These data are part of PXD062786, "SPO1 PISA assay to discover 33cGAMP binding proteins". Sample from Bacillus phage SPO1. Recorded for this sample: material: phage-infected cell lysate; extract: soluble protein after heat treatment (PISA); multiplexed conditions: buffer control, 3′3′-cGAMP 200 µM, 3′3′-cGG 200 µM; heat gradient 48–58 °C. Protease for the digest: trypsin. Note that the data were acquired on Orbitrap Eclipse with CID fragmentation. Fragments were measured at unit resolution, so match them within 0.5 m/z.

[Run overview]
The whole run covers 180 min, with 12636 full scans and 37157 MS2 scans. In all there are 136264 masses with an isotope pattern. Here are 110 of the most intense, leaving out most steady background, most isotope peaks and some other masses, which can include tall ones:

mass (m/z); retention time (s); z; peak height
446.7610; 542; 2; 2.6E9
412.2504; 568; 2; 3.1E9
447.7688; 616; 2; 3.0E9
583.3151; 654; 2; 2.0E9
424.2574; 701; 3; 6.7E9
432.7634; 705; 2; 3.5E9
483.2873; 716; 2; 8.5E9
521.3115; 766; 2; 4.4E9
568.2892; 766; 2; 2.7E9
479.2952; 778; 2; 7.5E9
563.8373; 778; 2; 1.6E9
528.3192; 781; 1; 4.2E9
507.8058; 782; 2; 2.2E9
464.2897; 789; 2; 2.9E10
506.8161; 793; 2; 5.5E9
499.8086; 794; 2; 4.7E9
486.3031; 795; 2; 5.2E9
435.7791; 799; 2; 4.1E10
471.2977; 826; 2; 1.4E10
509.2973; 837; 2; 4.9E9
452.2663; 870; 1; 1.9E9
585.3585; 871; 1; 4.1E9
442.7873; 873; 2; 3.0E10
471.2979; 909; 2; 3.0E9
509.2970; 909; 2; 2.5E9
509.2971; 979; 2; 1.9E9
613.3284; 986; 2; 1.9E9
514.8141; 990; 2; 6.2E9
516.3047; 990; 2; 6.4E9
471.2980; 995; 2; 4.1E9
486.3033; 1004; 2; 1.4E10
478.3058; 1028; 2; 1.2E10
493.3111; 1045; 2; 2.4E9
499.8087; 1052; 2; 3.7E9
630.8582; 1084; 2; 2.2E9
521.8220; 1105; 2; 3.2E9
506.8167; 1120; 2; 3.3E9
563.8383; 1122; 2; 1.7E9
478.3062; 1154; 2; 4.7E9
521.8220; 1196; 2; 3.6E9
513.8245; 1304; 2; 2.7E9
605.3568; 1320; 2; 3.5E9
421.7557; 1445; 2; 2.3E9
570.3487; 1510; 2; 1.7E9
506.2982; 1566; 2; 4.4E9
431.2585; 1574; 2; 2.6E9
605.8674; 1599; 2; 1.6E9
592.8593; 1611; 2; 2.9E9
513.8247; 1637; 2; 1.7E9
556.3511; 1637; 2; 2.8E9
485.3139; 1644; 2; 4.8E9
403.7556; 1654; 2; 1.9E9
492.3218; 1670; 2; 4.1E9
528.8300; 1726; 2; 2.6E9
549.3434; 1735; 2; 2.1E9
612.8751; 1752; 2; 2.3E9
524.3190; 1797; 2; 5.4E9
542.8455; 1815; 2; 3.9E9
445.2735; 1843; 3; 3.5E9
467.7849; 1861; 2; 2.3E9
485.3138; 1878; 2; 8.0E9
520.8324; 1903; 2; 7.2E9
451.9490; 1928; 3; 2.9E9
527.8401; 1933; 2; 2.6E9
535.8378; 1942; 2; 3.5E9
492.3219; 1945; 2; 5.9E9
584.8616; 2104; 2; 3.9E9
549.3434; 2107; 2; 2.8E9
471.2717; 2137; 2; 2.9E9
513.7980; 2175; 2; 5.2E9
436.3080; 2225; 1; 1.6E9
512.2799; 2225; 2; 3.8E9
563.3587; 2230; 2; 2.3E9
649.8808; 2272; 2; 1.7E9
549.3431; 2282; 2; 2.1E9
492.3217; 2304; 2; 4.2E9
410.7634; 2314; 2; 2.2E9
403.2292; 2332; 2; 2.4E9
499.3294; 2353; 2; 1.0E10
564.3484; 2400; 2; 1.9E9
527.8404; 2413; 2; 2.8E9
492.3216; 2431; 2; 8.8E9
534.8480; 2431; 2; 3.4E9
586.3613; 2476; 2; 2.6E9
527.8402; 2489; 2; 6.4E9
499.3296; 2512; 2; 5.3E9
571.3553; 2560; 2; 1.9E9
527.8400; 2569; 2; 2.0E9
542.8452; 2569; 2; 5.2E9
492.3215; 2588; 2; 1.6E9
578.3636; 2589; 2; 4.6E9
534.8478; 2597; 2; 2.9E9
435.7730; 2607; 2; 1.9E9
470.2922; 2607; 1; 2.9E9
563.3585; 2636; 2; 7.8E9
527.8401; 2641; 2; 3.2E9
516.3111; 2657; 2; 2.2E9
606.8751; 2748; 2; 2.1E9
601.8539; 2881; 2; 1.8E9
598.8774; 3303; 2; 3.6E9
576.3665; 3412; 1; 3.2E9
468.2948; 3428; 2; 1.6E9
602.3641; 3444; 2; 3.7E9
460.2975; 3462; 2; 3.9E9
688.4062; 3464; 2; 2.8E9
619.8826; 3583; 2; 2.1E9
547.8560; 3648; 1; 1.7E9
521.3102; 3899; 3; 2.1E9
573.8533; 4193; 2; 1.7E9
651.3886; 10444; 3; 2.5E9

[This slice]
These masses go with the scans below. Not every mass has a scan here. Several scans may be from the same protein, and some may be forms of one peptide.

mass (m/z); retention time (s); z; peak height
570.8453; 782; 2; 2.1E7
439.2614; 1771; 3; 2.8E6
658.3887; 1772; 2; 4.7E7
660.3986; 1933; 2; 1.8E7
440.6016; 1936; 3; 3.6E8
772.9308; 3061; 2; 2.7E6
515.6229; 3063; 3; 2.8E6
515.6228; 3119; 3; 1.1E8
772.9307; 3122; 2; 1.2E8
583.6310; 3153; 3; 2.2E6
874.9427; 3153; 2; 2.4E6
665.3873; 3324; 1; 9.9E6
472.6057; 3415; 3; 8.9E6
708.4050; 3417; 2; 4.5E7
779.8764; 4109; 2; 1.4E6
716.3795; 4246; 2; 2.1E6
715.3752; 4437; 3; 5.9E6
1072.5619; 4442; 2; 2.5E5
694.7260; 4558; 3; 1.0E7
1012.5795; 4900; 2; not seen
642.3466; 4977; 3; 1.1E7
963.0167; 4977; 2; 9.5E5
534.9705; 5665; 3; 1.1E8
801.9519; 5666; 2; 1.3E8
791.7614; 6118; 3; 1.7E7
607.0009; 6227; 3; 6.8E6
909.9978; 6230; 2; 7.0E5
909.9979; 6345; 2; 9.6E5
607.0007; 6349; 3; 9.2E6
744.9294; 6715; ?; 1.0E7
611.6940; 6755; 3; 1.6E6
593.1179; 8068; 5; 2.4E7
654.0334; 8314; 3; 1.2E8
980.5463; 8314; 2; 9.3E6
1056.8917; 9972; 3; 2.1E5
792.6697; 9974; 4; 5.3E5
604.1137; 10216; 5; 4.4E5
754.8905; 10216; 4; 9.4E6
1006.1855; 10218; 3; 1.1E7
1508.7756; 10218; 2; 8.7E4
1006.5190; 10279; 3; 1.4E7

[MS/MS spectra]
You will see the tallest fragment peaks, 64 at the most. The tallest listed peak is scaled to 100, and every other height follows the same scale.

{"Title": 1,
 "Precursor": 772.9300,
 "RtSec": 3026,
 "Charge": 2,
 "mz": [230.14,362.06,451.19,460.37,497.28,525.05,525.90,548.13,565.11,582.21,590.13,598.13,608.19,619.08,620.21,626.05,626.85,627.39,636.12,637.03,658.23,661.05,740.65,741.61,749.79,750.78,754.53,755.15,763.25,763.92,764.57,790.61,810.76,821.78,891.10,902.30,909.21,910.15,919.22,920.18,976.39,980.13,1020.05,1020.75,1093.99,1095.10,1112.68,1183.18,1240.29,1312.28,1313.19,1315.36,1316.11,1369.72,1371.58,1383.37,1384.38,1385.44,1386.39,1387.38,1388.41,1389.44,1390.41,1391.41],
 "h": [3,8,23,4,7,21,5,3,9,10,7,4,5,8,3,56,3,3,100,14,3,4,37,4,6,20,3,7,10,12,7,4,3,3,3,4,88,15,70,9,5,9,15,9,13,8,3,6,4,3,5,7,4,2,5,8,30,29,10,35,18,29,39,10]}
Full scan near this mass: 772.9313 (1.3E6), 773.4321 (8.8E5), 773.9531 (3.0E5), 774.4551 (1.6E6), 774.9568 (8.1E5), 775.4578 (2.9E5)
Peak annotations: y3 at 636.12 | b6 at 909.21 | y6 at 919.22 | b3 at 626.05 | y1 or y6-H2O²⁺ at 451.19 | b2 at 525.05 | b6 M+1 at 910.15 | y3 M+1 at 637.03 | precursor-H2O²⁺ at 763.92 | y6 M+1 at 920.18 | b7 at 980.13 | y2 at 565.11 | y3-NH3 at 619.08 | b1 at 362.06 | b2 M+1 at 525.90 | b3-H2O at 608.19 | y6-NH3 at 902.30 | a3 at 598.13 | y3-NH3 M+1 at 620.21 | y2-NH3 at 548.13
Best match: (+304.21)-GYTPADANK(+304.21)
Assignment confidence: almost certain

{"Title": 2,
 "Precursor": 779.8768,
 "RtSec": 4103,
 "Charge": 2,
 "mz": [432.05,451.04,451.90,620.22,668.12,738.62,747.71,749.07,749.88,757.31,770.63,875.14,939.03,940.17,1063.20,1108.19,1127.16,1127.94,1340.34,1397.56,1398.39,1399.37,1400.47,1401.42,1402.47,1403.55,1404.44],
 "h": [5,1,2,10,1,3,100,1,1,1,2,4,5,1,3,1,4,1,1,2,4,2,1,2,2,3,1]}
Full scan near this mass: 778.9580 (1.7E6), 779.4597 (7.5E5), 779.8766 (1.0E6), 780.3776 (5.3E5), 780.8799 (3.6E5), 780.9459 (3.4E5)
Peak annotations: -
Best match: no reliable match

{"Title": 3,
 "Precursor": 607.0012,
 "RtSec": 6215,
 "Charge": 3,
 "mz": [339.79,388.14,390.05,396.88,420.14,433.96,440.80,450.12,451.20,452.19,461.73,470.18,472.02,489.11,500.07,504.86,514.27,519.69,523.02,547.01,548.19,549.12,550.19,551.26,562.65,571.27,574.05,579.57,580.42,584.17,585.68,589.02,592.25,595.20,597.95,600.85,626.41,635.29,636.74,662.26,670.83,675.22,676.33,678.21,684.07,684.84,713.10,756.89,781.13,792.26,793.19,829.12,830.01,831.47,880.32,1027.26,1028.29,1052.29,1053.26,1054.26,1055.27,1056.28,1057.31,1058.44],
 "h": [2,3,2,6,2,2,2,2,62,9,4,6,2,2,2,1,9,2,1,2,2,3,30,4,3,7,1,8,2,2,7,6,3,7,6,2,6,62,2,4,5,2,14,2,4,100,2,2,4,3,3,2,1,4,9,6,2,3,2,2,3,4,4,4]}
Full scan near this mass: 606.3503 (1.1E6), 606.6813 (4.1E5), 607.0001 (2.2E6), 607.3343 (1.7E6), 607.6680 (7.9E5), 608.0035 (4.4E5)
Peak annotations: b9²⁺ at 684.84 | b8²⁺ at 635.29 | y1 at 451.20 | y2 at 550.19 | b5 at 880.32 | b6²⁺ at 514.27 | b7²⁺ at 571.27 | y5²⁺ at 470.18 | y2 M+1 at 551.26 | y4 at 792.26 | b5²⁺ at 440.80
Best match: (+304.21)-FAEEVM(+15.99)NQVK(+304.21)
Assignment confidence: almost certain

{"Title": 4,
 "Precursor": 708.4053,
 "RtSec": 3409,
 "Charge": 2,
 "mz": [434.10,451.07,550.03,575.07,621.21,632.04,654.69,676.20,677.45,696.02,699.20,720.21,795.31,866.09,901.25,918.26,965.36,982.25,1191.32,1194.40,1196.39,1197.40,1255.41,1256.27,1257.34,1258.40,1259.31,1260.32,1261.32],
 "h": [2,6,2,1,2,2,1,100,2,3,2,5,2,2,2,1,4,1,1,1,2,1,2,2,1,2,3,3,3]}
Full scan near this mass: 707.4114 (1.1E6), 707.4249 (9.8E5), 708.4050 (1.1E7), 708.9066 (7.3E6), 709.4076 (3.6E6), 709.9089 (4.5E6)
Peak annotations: y1 at 451.07 | y4 at 720.21 | b3 at 696.02 | y3 at 621.21
Best match: (+304.21)-EM(+15.99)DVAVK(+304.21)
Assignment confidence: highly likely

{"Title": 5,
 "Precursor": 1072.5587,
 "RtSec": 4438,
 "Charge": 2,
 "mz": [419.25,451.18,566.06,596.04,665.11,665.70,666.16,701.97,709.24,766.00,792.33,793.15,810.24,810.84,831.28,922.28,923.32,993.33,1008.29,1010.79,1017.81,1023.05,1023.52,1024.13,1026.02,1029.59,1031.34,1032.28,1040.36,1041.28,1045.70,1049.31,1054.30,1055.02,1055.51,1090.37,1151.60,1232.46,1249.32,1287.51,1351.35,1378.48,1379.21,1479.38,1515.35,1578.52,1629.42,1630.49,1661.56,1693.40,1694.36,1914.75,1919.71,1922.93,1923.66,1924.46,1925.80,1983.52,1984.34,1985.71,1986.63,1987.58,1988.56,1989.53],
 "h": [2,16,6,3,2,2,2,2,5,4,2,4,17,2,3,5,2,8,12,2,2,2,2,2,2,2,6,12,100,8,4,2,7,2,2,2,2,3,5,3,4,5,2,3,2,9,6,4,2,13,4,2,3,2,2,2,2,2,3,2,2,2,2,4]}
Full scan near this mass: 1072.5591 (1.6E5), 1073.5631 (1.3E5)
Peak annotations: y1 at 451.18 | b12 at 1693.40 | y11 or b11 at 1578.52 | y6 at 993.33 | y9 at 1378.48 | y8 at 1249.32 | y5 at 922.28 | y4 at 793.15 | b4 at 766.00 | b9 at 1351.35 | b12 M+1 at 1694.36 | b10 at 1479.38 | y8-NH3 at 1232.46 | y5 M+1 at 923.32 | y3 at 665.11
Best match: (+304.21)-NM(+15.99)SIEQQAEQVDK(+304.21)
Assignment confidence: almost certain

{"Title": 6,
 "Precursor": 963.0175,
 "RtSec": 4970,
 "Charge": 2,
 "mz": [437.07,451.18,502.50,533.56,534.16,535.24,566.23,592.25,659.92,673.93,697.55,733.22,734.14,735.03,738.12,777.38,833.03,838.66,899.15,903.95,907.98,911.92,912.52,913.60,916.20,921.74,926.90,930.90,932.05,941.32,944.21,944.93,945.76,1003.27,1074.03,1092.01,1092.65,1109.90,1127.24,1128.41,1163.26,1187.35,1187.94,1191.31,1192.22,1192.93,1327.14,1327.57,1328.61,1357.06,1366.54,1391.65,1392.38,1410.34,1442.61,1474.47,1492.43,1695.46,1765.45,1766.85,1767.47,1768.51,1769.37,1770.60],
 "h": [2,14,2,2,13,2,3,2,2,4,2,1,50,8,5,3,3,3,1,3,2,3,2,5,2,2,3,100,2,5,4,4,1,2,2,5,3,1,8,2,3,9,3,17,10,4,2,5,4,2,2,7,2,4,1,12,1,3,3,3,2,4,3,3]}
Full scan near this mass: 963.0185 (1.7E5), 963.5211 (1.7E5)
Peak annotations: y4 at 734.14 | b10 at 1191.31 | y1 at 451.18 | b3 at 534.16 | b13 at 1474.47 | b10 M+1 at 1192.22 | y9 at 1187.35 | y4 M+1 at 735.03 | y11 at 1391.65 | b5 at 738.12 | y2 at 566.23 | b3 M+1 at 535.24
Best match: (+304.21)-GGN(+0.98)GM(+15.99)PSGLVPADK(+304.21)
Assignment confidence: highly likely

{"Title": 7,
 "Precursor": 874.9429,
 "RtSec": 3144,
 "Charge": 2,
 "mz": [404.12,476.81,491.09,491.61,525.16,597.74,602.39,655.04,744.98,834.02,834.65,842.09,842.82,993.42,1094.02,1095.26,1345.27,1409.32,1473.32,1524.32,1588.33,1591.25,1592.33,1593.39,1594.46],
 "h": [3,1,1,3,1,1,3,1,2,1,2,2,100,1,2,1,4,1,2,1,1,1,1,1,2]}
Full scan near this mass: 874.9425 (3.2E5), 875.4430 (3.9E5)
Peak annotations: y12 at 1345.27 | b1 at 404.12 | y5 at 655.04
Best match: (+304.21)-VNM(+15.99)TGTAVYSETR
Assignment confidence: highly likely

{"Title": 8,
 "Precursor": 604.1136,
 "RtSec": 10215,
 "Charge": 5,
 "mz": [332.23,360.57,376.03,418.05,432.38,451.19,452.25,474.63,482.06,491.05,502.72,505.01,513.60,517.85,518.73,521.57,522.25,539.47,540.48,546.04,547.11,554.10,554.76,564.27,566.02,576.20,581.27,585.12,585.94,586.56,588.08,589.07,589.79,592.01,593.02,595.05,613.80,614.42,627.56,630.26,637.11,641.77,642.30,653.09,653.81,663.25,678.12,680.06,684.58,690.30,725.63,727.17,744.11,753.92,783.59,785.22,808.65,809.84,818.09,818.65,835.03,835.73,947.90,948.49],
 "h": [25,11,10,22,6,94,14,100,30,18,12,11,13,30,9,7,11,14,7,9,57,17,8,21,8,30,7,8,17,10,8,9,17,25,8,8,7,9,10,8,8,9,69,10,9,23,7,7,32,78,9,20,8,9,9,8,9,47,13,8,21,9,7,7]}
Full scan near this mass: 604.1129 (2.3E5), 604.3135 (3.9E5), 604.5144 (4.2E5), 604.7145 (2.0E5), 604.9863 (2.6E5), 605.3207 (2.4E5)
Peak annotations: b7²⁺ at 474.63 | y1 at 451.19 | b4 at 663.25 | y2 at 564.27 | y1 M+1 at 452.25 | b7 at 948.49
Best match: (+304.21)-TGEAGDLPYEILQAM(+15.99)GDQENIK(+304.21)
Assignment confidence: almost certain

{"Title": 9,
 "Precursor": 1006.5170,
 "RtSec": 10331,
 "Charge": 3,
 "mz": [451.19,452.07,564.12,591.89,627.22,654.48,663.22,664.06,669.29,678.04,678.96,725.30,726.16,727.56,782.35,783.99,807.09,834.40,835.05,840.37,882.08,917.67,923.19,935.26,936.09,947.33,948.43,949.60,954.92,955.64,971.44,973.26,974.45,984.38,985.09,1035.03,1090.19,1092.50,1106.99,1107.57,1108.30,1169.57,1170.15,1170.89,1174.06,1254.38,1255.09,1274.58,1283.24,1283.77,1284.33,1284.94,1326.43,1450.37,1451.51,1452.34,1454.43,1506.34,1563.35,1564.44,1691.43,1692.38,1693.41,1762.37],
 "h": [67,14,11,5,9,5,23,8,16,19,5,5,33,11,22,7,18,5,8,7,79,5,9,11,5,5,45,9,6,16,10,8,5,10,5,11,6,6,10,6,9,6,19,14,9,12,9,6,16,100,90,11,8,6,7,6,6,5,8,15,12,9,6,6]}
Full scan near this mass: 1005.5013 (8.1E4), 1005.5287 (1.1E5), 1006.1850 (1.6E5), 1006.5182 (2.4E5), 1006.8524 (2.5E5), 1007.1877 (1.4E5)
Peak annotations: b21²⁺ at 1283.77 | b14²⁺ at 882.08 | y1 at 451.19 | b7 at 948.43 | b11²⁺ at 726.16 | b4 or y9²⁺ at 663.22 | b12²⁺ at 782.35 | b19²⁺ at 1170.15 | y3 at 678.04 | y4 at 807.09 | b15²⁺ at 955.64 | b10²⁺ at 669.29 | y1 M+1 at 452.07 | b13 at 1691.43 | y8 at 1254.38 | y15²⁺ at 1035.03 | y2 at 564.12 | y5 at 935.26 | b16²⁺ at 984.38 | b13 M+1 at 1692.38 | b7 M+1 at 949.60 | b12 at 1563.35 | b6 at 835.05 | y11²⁺ at 783.99 | b11 M+1 at 1451.51 | y12²⁺ at 840.37 | y7 at 1107.57 | b11 at 1450.37 | b21-H2O²⁺ at 1274.58 | y5 M+1 at 936.09 | y3 M+1 at 678.96 | b3 at 591.89
Best match: (+304.21)-TGEAGDLPYEILQAM(+15.99)GDQENIK(+304.21) picked at isotope +1
Assignment confidence: almost certain

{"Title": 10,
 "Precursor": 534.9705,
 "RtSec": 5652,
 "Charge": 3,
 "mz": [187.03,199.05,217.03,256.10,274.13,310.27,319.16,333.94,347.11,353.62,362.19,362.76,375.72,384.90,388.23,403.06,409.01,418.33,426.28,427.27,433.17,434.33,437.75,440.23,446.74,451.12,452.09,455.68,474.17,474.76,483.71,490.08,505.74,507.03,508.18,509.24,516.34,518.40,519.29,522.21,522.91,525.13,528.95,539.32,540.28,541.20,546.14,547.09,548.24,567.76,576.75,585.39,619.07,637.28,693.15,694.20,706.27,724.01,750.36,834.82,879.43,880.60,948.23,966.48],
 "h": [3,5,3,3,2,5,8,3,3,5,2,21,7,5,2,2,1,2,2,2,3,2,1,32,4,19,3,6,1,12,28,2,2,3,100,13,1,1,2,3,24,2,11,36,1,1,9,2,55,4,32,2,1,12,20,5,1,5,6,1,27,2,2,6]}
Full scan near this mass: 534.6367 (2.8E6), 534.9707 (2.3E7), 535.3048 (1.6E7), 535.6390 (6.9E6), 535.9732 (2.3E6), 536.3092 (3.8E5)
Peak annotations: y2 at 508.18 | b7²⁺ at 548.24 | b7-H2O²⁺ at 539.32 | b5²⁺ at 440.23 | b8²⁺ at 576.75 | b6²⁺ at 483.71 | b5 at 879.43 | y4²⁺ at 362.76 | b3 at 693.15 | y1 at 451.12 | y2 M+1 at 509.24 | b6-H2O²⁺ at 474.76 | y3 at 637.28 | b2 at 546.14 | y3²⁺ at 319.16 | b4²⁺ at 375.72 | b6 at 966.48 | b4 at 750.36 | y6²⁺ at 455.68 | b3 M+1 at 694.20 | b8-H2O²⁺ at 567.76 | y1 M+1 at 452.09 | b2 M+1 at 547.09 | b5 M+1 at 880.60
Best match: (+304.21)-QLFGESEGK(+304.21)
Assignment confidence: almost certain

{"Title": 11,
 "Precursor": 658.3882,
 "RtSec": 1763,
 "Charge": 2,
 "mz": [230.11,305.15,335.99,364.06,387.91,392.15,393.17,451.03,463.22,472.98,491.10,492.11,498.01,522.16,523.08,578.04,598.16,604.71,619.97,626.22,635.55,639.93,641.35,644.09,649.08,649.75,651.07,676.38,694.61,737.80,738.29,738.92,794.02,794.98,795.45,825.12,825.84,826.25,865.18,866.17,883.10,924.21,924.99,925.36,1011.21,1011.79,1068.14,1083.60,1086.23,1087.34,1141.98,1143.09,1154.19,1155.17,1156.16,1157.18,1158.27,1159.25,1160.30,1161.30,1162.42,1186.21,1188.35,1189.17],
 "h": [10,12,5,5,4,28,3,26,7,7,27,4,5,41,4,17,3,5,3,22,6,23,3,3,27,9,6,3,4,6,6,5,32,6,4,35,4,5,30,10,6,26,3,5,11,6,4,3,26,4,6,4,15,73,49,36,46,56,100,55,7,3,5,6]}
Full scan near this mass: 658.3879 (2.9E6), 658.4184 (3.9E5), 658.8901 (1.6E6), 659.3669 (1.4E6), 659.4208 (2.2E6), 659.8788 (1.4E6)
Peak annotations: y2 at 522.16 | y5 at 825.12 | b5 at 794.02 | b6 at 865.18 | b1 at 392.15 | b2 at 491.10 | precursor-H2O²⁺ at 649.08 | y1 at 451.03 | y6 at 924.21 | b3 at 578.04 | b6 M+1 at 866.17 | b2-H2O at 472.98 | b5 M+1 at 794.98 | y3 at 651.07 | y4 at 738.29 | a1 at 364.06 | y2 M+1 at 523.08 | b2 M+1 at 492.11 | b1 M+1 at 393.17
Best match: (+304.21)-SVSSEAK(+304.21)
Assignment confidence: almost certain

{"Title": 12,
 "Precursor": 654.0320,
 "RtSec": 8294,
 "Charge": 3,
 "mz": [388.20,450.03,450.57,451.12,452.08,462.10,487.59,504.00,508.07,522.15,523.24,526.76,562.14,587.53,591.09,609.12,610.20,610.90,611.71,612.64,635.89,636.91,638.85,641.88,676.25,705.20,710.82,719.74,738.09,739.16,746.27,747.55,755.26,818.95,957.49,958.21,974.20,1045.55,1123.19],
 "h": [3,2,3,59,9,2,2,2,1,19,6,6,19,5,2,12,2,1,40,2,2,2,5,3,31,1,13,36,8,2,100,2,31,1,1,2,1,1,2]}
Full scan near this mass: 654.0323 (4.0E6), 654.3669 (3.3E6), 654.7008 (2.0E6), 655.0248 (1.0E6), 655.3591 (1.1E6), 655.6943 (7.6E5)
Peak annotations: b12-H2O²⁺ at 746.27 | y1 at 451.12 | b9²⁺ at 611.71 | b11²⁺ at 719.74 | b12²⁺ at 755.26 | b10²⁺ at 676.25 | y2 at 522.15 | b8²⁺ at 562.14 | b11-H2O²⁺ at 710.82 | y3 at 609.12 | y1 M+1 at 452.08 | y4 at 738.09 | y2 M+1 at 523.24 | b7²⁺ at 526.76 | y4 M+1 at 739.16 | y3 M+1 at 610.20
Best match: (+304.21)-VAFTAEEAVESAK(+304.21)
Assignment confidence: highly likely

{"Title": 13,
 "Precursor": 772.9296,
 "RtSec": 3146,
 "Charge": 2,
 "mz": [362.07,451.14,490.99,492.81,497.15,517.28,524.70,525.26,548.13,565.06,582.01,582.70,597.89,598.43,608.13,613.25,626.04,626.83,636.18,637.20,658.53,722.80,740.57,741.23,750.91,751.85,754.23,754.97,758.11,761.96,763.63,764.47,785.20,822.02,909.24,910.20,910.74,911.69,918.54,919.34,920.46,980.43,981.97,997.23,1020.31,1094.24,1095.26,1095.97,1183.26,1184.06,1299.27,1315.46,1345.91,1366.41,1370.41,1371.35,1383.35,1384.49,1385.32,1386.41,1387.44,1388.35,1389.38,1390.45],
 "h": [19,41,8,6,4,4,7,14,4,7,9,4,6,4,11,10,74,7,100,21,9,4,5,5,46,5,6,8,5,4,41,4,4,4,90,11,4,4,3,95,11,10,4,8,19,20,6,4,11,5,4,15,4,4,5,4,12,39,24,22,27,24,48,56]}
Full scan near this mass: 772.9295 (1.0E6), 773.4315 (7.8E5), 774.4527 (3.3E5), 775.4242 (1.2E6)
The same precursor as scan 1, but 2 min later. Recurring here: that scan's b1, b2, b3, b6, b7, y2, y3 and y6.
Peak annotations: y3 at 636.18 | y6 at 919.34 | b6 at 909.24 | b3 at 626.04 | precursor-H2O²⁺ at 763.63 | y1 at 451.14 | y3 M+1 at 637.20 | b8 at 1094.24 | y7 at 1020.31 | b1 at 362.07 | b2 at 525.26 | b3-H2O at 608.13 | y8 at 1183.26 | y6 M+1 at 920.46 | b6 M+1 at 910.20 | b7 at 980.43 | y2 at 565.06 | b8 M+1 at 1095.26 | y8 M+1 at 1184.06 | a2 at 497.15 | y2-NH3 at 548.13
Best match: (+304.21)-GYTPADANK(+304.21)
Assignment confidence: almost certain

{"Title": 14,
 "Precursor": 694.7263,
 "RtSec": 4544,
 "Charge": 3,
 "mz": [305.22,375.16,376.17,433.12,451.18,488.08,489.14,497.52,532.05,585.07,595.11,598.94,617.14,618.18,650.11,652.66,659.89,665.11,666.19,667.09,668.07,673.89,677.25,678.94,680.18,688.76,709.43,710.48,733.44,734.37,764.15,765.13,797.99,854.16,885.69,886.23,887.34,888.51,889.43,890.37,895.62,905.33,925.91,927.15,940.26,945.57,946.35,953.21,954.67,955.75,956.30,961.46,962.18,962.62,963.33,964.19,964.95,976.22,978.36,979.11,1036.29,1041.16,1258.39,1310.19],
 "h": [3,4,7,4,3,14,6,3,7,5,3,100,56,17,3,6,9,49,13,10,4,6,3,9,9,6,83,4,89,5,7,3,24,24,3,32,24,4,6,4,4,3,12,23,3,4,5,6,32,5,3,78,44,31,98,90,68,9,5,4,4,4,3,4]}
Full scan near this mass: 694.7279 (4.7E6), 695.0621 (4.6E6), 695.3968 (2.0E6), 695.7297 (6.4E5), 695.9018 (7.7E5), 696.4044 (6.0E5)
Peak annotations: b6²⁺ at 598.94 | b9²⁺ at 733.44 | y10²⁺ at 709.43 | y5 at 617.14 | b4 at 665.11 | y8 at 886.23 | b13²⁺ at 954.67 | b10²⁺ at 797.99 | y13²⁺ or b11²⁺ at 854.16 | y5 M+1 at 618.18 | y4 at 488.08 | b4 M+1 at 666.19 | y9²⁺ at 659.89 | b3-H2O at 532.05 | b5 at 764.15 | b1 at 376.17 | y3 at 375.16 | b5 M+1 at 765.13
Best match: (+304.21)-ASSDVK(+304.21)PGDELTVR
Assignment confidence: almost certain

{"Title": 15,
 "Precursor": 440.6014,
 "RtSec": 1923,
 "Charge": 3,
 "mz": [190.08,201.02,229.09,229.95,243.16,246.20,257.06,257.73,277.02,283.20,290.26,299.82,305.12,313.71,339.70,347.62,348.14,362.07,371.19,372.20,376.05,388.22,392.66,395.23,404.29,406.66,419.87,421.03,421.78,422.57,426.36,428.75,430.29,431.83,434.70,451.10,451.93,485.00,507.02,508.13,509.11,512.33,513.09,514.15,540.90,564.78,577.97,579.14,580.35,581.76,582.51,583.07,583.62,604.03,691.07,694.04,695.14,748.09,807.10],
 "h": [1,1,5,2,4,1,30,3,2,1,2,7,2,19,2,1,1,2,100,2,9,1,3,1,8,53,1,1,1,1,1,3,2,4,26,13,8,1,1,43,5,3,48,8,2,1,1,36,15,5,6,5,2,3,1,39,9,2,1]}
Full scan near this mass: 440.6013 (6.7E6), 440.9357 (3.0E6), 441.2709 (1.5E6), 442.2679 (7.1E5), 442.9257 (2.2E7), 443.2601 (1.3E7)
Peak annotations: b4²⁺ at 371.19 | b5²⁺ at 406.66 | b2 at 513.09 | y2 at 508.13 | y4 at 694.04 | y3 at 579.14 | b2²⁺ at 257.06 | precursor-H2O³⁺ at 434.70 | b3²⁺ at 313.71 | y1 at 451.10 | y4 M+1 at 695.14 | b1 at 376.05 | y5²⁺ at 404.29 | b2 M+1 at 514.15 | y2 M+1 at 509.11 | b4-H2O²⁺ at 362.07
Best match: (+304.21)-AHIDAGK(+304.21)
Assignment confidence: almost certain

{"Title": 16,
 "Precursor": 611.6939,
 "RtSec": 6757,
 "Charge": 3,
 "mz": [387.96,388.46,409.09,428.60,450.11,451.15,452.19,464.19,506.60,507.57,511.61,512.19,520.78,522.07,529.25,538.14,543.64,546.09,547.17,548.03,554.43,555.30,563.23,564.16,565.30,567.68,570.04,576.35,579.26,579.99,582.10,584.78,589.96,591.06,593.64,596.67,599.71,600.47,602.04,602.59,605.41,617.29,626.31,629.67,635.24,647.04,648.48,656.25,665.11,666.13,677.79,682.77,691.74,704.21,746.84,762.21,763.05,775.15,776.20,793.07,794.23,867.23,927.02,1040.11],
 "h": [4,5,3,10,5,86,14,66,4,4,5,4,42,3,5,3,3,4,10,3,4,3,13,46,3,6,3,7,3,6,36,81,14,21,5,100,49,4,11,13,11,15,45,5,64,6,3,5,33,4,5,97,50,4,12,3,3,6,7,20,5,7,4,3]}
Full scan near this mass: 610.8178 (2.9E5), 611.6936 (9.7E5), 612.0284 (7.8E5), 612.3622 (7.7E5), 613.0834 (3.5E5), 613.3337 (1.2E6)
Peak annotations: b10-H2O²⁺ at 682.77 | y1 at 451.15 | b8²⁺ at 584.78 | b6²⁺ at 464.19 | b9²⁺ at 635.24 | b10²⁺ at 691.74 | y2 at 564.16 | b9-H2O²⁺ at 626.31 | b7²⁺ at 520.78 | y3 at 665.11 | y4 at 793.07 | y1 M+1 at 452.19 | y2-NH3 at 547.17 | b5²⁺ at 428.60 | b3 at 656.25 | y4 M+1 at 794.23 | y3 M+1 at 666.13 | y2-NH3 M+1 at 548.03 | y2 M+1 at 565.30
Best match: (+304.21)-DHVAEALQTLK(+304.21)
Assignment confidence: almost certain

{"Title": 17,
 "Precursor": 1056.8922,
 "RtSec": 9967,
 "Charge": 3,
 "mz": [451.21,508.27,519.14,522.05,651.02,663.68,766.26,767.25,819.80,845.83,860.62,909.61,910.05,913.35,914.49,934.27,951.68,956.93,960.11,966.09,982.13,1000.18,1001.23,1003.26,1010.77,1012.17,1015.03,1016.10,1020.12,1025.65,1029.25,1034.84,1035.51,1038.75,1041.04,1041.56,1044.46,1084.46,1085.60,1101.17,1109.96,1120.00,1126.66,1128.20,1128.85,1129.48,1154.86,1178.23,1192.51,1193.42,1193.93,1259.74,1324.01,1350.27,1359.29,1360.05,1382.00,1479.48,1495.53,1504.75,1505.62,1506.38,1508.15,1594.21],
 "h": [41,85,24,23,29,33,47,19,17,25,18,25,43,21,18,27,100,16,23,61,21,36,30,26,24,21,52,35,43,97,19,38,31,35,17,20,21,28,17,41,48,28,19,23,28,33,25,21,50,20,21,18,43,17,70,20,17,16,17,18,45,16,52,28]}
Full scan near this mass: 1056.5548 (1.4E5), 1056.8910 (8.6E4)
Peak annotations: b3²⁺ at 508.27 | b18²⁺ at 1359.29 | b15-H2O²⁺ at 1192.51 | y4 at 766.26 | b10²⁺ at 910.05 | y15²⁺ at 1020.12 | b17²⁺ at 1324.01 | y7 at 1101.17 | y1 at 451.21 | y6 at 1000.18 | b6²⁺ at 663.68 | y3 at 651.02 | b13²⁺ at 1084.46 | b9²⁺ at 845.83 | y2 at 522.05 | b14²⁺ at 1128.20 | b11²⁺ at 960.11 | y5 at 913.35 | y4 M+1 at 767.25
Best match: (+304.21)-K(+304.21)YDIPTAEYETFTSFDEAK(+304.21) picked at isotope +1
Assignment confidence: almost certain

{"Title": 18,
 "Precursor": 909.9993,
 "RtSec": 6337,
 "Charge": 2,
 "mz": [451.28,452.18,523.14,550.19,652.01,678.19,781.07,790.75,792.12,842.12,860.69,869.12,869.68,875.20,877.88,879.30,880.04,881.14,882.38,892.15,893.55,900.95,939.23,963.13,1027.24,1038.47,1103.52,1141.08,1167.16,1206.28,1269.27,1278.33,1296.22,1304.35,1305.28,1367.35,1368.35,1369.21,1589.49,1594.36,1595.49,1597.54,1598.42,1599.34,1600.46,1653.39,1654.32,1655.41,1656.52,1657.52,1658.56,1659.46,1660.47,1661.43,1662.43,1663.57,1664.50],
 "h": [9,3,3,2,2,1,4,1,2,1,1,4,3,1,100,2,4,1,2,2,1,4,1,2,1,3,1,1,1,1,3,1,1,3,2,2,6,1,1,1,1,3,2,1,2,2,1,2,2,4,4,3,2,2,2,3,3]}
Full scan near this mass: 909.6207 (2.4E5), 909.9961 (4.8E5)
The same neutral mass as scan 3, in a different charge state, but 2 min later. The peaks in common include that scan's b5, y1 and y2.
Peak annotations: y1 at 451.28 | b9 at 1368.35 | b5 at 880.04 | b4 at 781.07 | precursor-H2O²⁺ at 900.95 | y6 at 1038.47 | b8 at 1269.27 | b2 at 523.14 | y2 at 550.19 | b3 at 652.01 | b9 M+1 at 1369.21 | b5 M+1 at 881.14
Best match: (+304.21)-FAEEVM(+15.99)NQVK(+304.21)
Assignment confidence: almost certain

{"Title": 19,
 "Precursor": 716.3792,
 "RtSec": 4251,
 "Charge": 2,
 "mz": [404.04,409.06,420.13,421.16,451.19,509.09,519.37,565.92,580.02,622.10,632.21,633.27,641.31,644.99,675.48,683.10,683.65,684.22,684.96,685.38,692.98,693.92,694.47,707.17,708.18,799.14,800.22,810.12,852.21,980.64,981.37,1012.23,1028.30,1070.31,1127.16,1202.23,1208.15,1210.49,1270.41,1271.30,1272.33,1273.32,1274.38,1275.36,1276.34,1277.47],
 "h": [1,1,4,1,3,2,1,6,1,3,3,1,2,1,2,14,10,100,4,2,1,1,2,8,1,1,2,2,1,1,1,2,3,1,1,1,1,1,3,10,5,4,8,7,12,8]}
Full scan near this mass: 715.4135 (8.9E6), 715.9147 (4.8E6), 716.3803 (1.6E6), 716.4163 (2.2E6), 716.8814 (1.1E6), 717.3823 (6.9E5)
Peak annotations: precursor-H2O²⁺ at 707.17 | b3 at 622.10 | b6 at 1028.30 | b2 at 509.09
Best match: (+304.21)-GFIYNEQTR
Assignment confidence: highly likely

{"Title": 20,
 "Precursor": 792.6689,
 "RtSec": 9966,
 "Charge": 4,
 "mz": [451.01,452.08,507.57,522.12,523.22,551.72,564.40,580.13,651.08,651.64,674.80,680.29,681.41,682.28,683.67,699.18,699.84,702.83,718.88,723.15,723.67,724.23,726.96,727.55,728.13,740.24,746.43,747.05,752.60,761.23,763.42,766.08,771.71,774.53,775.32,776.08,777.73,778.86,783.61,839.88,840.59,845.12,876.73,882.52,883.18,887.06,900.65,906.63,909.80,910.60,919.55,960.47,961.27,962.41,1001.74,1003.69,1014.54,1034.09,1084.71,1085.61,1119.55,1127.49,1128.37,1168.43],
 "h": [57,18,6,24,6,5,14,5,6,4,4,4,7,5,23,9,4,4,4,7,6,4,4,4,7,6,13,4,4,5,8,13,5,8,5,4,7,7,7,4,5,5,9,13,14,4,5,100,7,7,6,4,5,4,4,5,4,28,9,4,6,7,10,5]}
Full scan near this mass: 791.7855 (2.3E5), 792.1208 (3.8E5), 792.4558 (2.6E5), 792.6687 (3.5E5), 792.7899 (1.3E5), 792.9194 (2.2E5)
Peak annotations: y1 at 451.01 | b12²⁺ at 1034.09 | y2 at 522.12 | y1 M+1 at 452.08 | b4²⁺ at 564.40 | b2-NH3 at 883.18 | y4 at 766.08 | b4 at 1128.37 | y12-H2O²⁺ at 876.73 | b13²⁺ at 1084.71 | b7²⁺ at 699.18 | y3 at 651.08 | y2 M+1 at 523.22
Best match: (+304.21)-K(+304.21)YDIPTAEYETFTSFDEAK(+304.21)
Assignment confidence: almost certain

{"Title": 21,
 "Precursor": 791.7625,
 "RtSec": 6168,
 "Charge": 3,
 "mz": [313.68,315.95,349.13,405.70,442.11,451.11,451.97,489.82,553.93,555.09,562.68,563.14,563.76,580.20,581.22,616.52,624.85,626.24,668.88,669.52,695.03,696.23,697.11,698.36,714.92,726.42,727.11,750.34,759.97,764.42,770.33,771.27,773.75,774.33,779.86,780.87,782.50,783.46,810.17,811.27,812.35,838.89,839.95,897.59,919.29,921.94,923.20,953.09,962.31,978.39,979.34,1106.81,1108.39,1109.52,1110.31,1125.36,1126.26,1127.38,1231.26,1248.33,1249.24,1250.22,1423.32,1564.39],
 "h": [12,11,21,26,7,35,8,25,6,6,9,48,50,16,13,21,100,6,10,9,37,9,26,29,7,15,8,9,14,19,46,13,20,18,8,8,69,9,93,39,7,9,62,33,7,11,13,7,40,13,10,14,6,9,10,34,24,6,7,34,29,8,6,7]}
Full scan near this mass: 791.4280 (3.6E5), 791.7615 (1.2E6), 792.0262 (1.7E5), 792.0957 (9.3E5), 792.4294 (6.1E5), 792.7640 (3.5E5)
Peak annotations: y8²⁺ at 624.85 | b5 at 810.17 | y11²⁺ at 782.50 | b13²⁺ at 839.95 | b8²⁺ at 563.76 | b15²⁺ at 962.31 | b5 M+1 at 811.27 | y3 at 695.03 | y1 at 451.11 | y8 at 1248.33 | b8 at 1125.36 | b14²⁺ at 897.59 | y8 M+1 at 1249.24 | y9²⁺ at 698.36 | b4 at 697.11 | b5²⁺ at 405.70 | b7²⁺ at 489.82 | b8 M+1 at 1126.26 | b4²⁺ at 349.13 | b12-H2O²⁺ at 774.33 | y2 at 580.20 | b11²⁺ at 726.42 | b7 at 978.39 | b3²⁺ at 313.68 | b10²⁺ at 668.88 | b7 M+1 at 979.34 | y12²⁺ at 838.89 | y3 M+1 at 696.23 | y1 M+1 at 451.97 | b1 at 442.11 | y8-NH3 at 1231.26 | b3 at 626.24
Best match: (+304.21)-HLAALPAM(+15.99)PNDNLDEK(+304.21)
Assignment confidence: almost certain

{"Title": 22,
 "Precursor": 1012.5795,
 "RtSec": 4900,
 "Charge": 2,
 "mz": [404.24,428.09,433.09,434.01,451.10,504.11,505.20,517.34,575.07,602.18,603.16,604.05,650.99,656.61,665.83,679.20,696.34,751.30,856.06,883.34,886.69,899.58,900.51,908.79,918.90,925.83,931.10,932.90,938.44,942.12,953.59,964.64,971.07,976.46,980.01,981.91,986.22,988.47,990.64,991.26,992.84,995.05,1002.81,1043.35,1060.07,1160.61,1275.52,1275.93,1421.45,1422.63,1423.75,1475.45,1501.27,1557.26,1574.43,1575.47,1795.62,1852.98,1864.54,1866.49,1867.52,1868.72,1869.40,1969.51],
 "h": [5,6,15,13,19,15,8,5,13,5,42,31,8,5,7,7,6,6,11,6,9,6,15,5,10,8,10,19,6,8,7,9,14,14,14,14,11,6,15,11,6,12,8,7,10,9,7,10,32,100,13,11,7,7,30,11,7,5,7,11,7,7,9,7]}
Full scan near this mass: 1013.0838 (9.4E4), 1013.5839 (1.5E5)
Peak annotations: b3 at 603.16 | y10 at 1421.45 | y1 at 451.10 | b2 at 504.11 | b1 at 433.09 | y6-NH3 at 976.46 | a3 at 575.07 | b8 at 1160.61
Best match: (+304.21)-QAVPTETENTVVK(+304.21)
Assignment confidence: less likely

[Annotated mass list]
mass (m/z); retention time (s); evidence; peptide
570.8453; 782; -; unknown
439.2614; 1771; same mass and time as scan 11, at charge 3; (+304.21)-SVSSEAK(+304.21)
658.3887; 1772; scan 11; (+304.21)-SVSSEAK(+304.21)
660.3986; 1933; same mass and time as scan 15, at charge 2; (+304.21)-AHIDAGK(+304.21)
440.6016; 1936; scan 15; (+304.21)-AHIDAGK(+304.21)
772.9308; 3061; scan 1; (+304.21)-GYTPADANK(+304.21)
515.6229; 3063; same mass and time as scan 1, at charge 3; (+304.21)-GYTPADANK(+304.21)
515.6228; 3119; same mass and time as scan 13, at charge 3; (+304.21)-GYTPADANK(+304.21)
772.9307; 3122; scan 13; (+304.21)-GYTPADANK(+304.21)
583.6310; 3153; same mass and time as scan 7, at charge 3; (+304.21)-VNM(+15.99)TGTAVYSETR
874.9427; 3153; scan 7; (+304.21)-VNM(+15.99)TGTAVYSETR
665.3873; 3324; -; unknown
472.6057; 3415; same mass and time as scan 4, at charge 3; (+304.21)-EM(+15.99)DVAVK(+304.21)
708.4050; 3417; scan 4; (+304.21)-EM(+15.99)DVAVK(+304.21)
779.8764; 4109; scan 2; unknown
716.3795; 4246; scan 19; (+304.21)-GFIYNEQTR
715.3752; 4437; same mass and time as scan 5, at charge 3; (+304.21)-NM(+15.99)SIEQQAEQVDK(+304.21)
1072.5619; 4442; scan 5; (+304.21)-NM(+15.99)SIEQQAEQVDK(+304.21)
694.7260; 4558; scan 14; (+304.21)-ASSDVK(+304.21)PGDELTVR
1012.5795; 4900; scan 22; (+304.21)-QAVPTETENTVVK(+304.21) (only a guess)
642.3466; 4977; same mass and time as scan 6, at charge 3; (+304.21)-GGN(+0.98)GM(+15.99)PSGLVPADK(+304.21)
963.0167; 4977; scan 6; (+304.21)-GGN(+0.98)GM(+15.99)PSGLVPADK(+304.21)
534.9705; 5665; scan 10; (+304.21)-QLFGESEGK(+304.21)
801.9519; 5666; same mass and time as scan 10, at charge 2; (+304.21)-QLFGESEGK(+304.21)
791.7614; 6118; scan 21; (+304.21)-HLAALPAM(+15.99)PNDNLDEK(+304.21)
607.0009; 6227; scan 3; (+304.21)-FAEEVM(+15.99)NQVK(+304.21)
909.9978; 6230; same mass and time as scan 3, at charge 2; (+304.21)-FAEEVM(+15.99)NQVK(+304.21)
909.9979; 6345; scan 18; (+304.21)-FAEEVM(+15.99)NQVK(+304.21)
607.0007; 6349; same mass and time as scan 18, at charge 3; (+304.21)-FAEEVM(+15.99)NQVK(+304.21)
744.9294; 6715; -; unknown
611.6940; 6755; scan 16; (+304.21)-DHVAEALQTLK(+304.21)
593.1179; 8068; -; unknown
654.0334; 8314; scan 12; (+304.21)-VAFTAEEAVESAK(+304.21)
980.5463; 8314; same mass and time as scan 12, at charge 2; (+304.21)-VAFTAEEAVESAK(+304.21)
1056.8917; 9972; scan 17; (+304.21)-K(+304.21)YDIPTAEYETFTSFDEAK(+304.21) picked at isotope +1
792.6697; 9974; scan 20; (+304.21)-K(+304.21)YDIPTAEYETFTSFDEAK(+304.21)
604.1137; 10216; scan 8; (+304.21)-TGEAGDLPYEILQAM(+15.99)GDQENIK(+304.21)
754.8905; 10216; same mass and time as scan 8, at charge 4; (+304.21)-TGEAGDLPYEILQAM(+15.99)GDQENIK(+304.21)
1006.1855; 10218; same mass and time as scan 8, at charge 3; (+304.21)-TGEAGDLPYEILQAM(+15.99)GDQENIK(+304.21)
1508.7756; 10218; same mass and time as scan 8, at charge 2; (+304.21)-TGEAGDLPYEILQAM(+15.99)GDQENIK(+304.21)
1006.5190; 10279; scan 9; (+304.21)-TGEAGDLPYEILQAM(+15.99)GDQENIK(+304.21) picked at isotope +1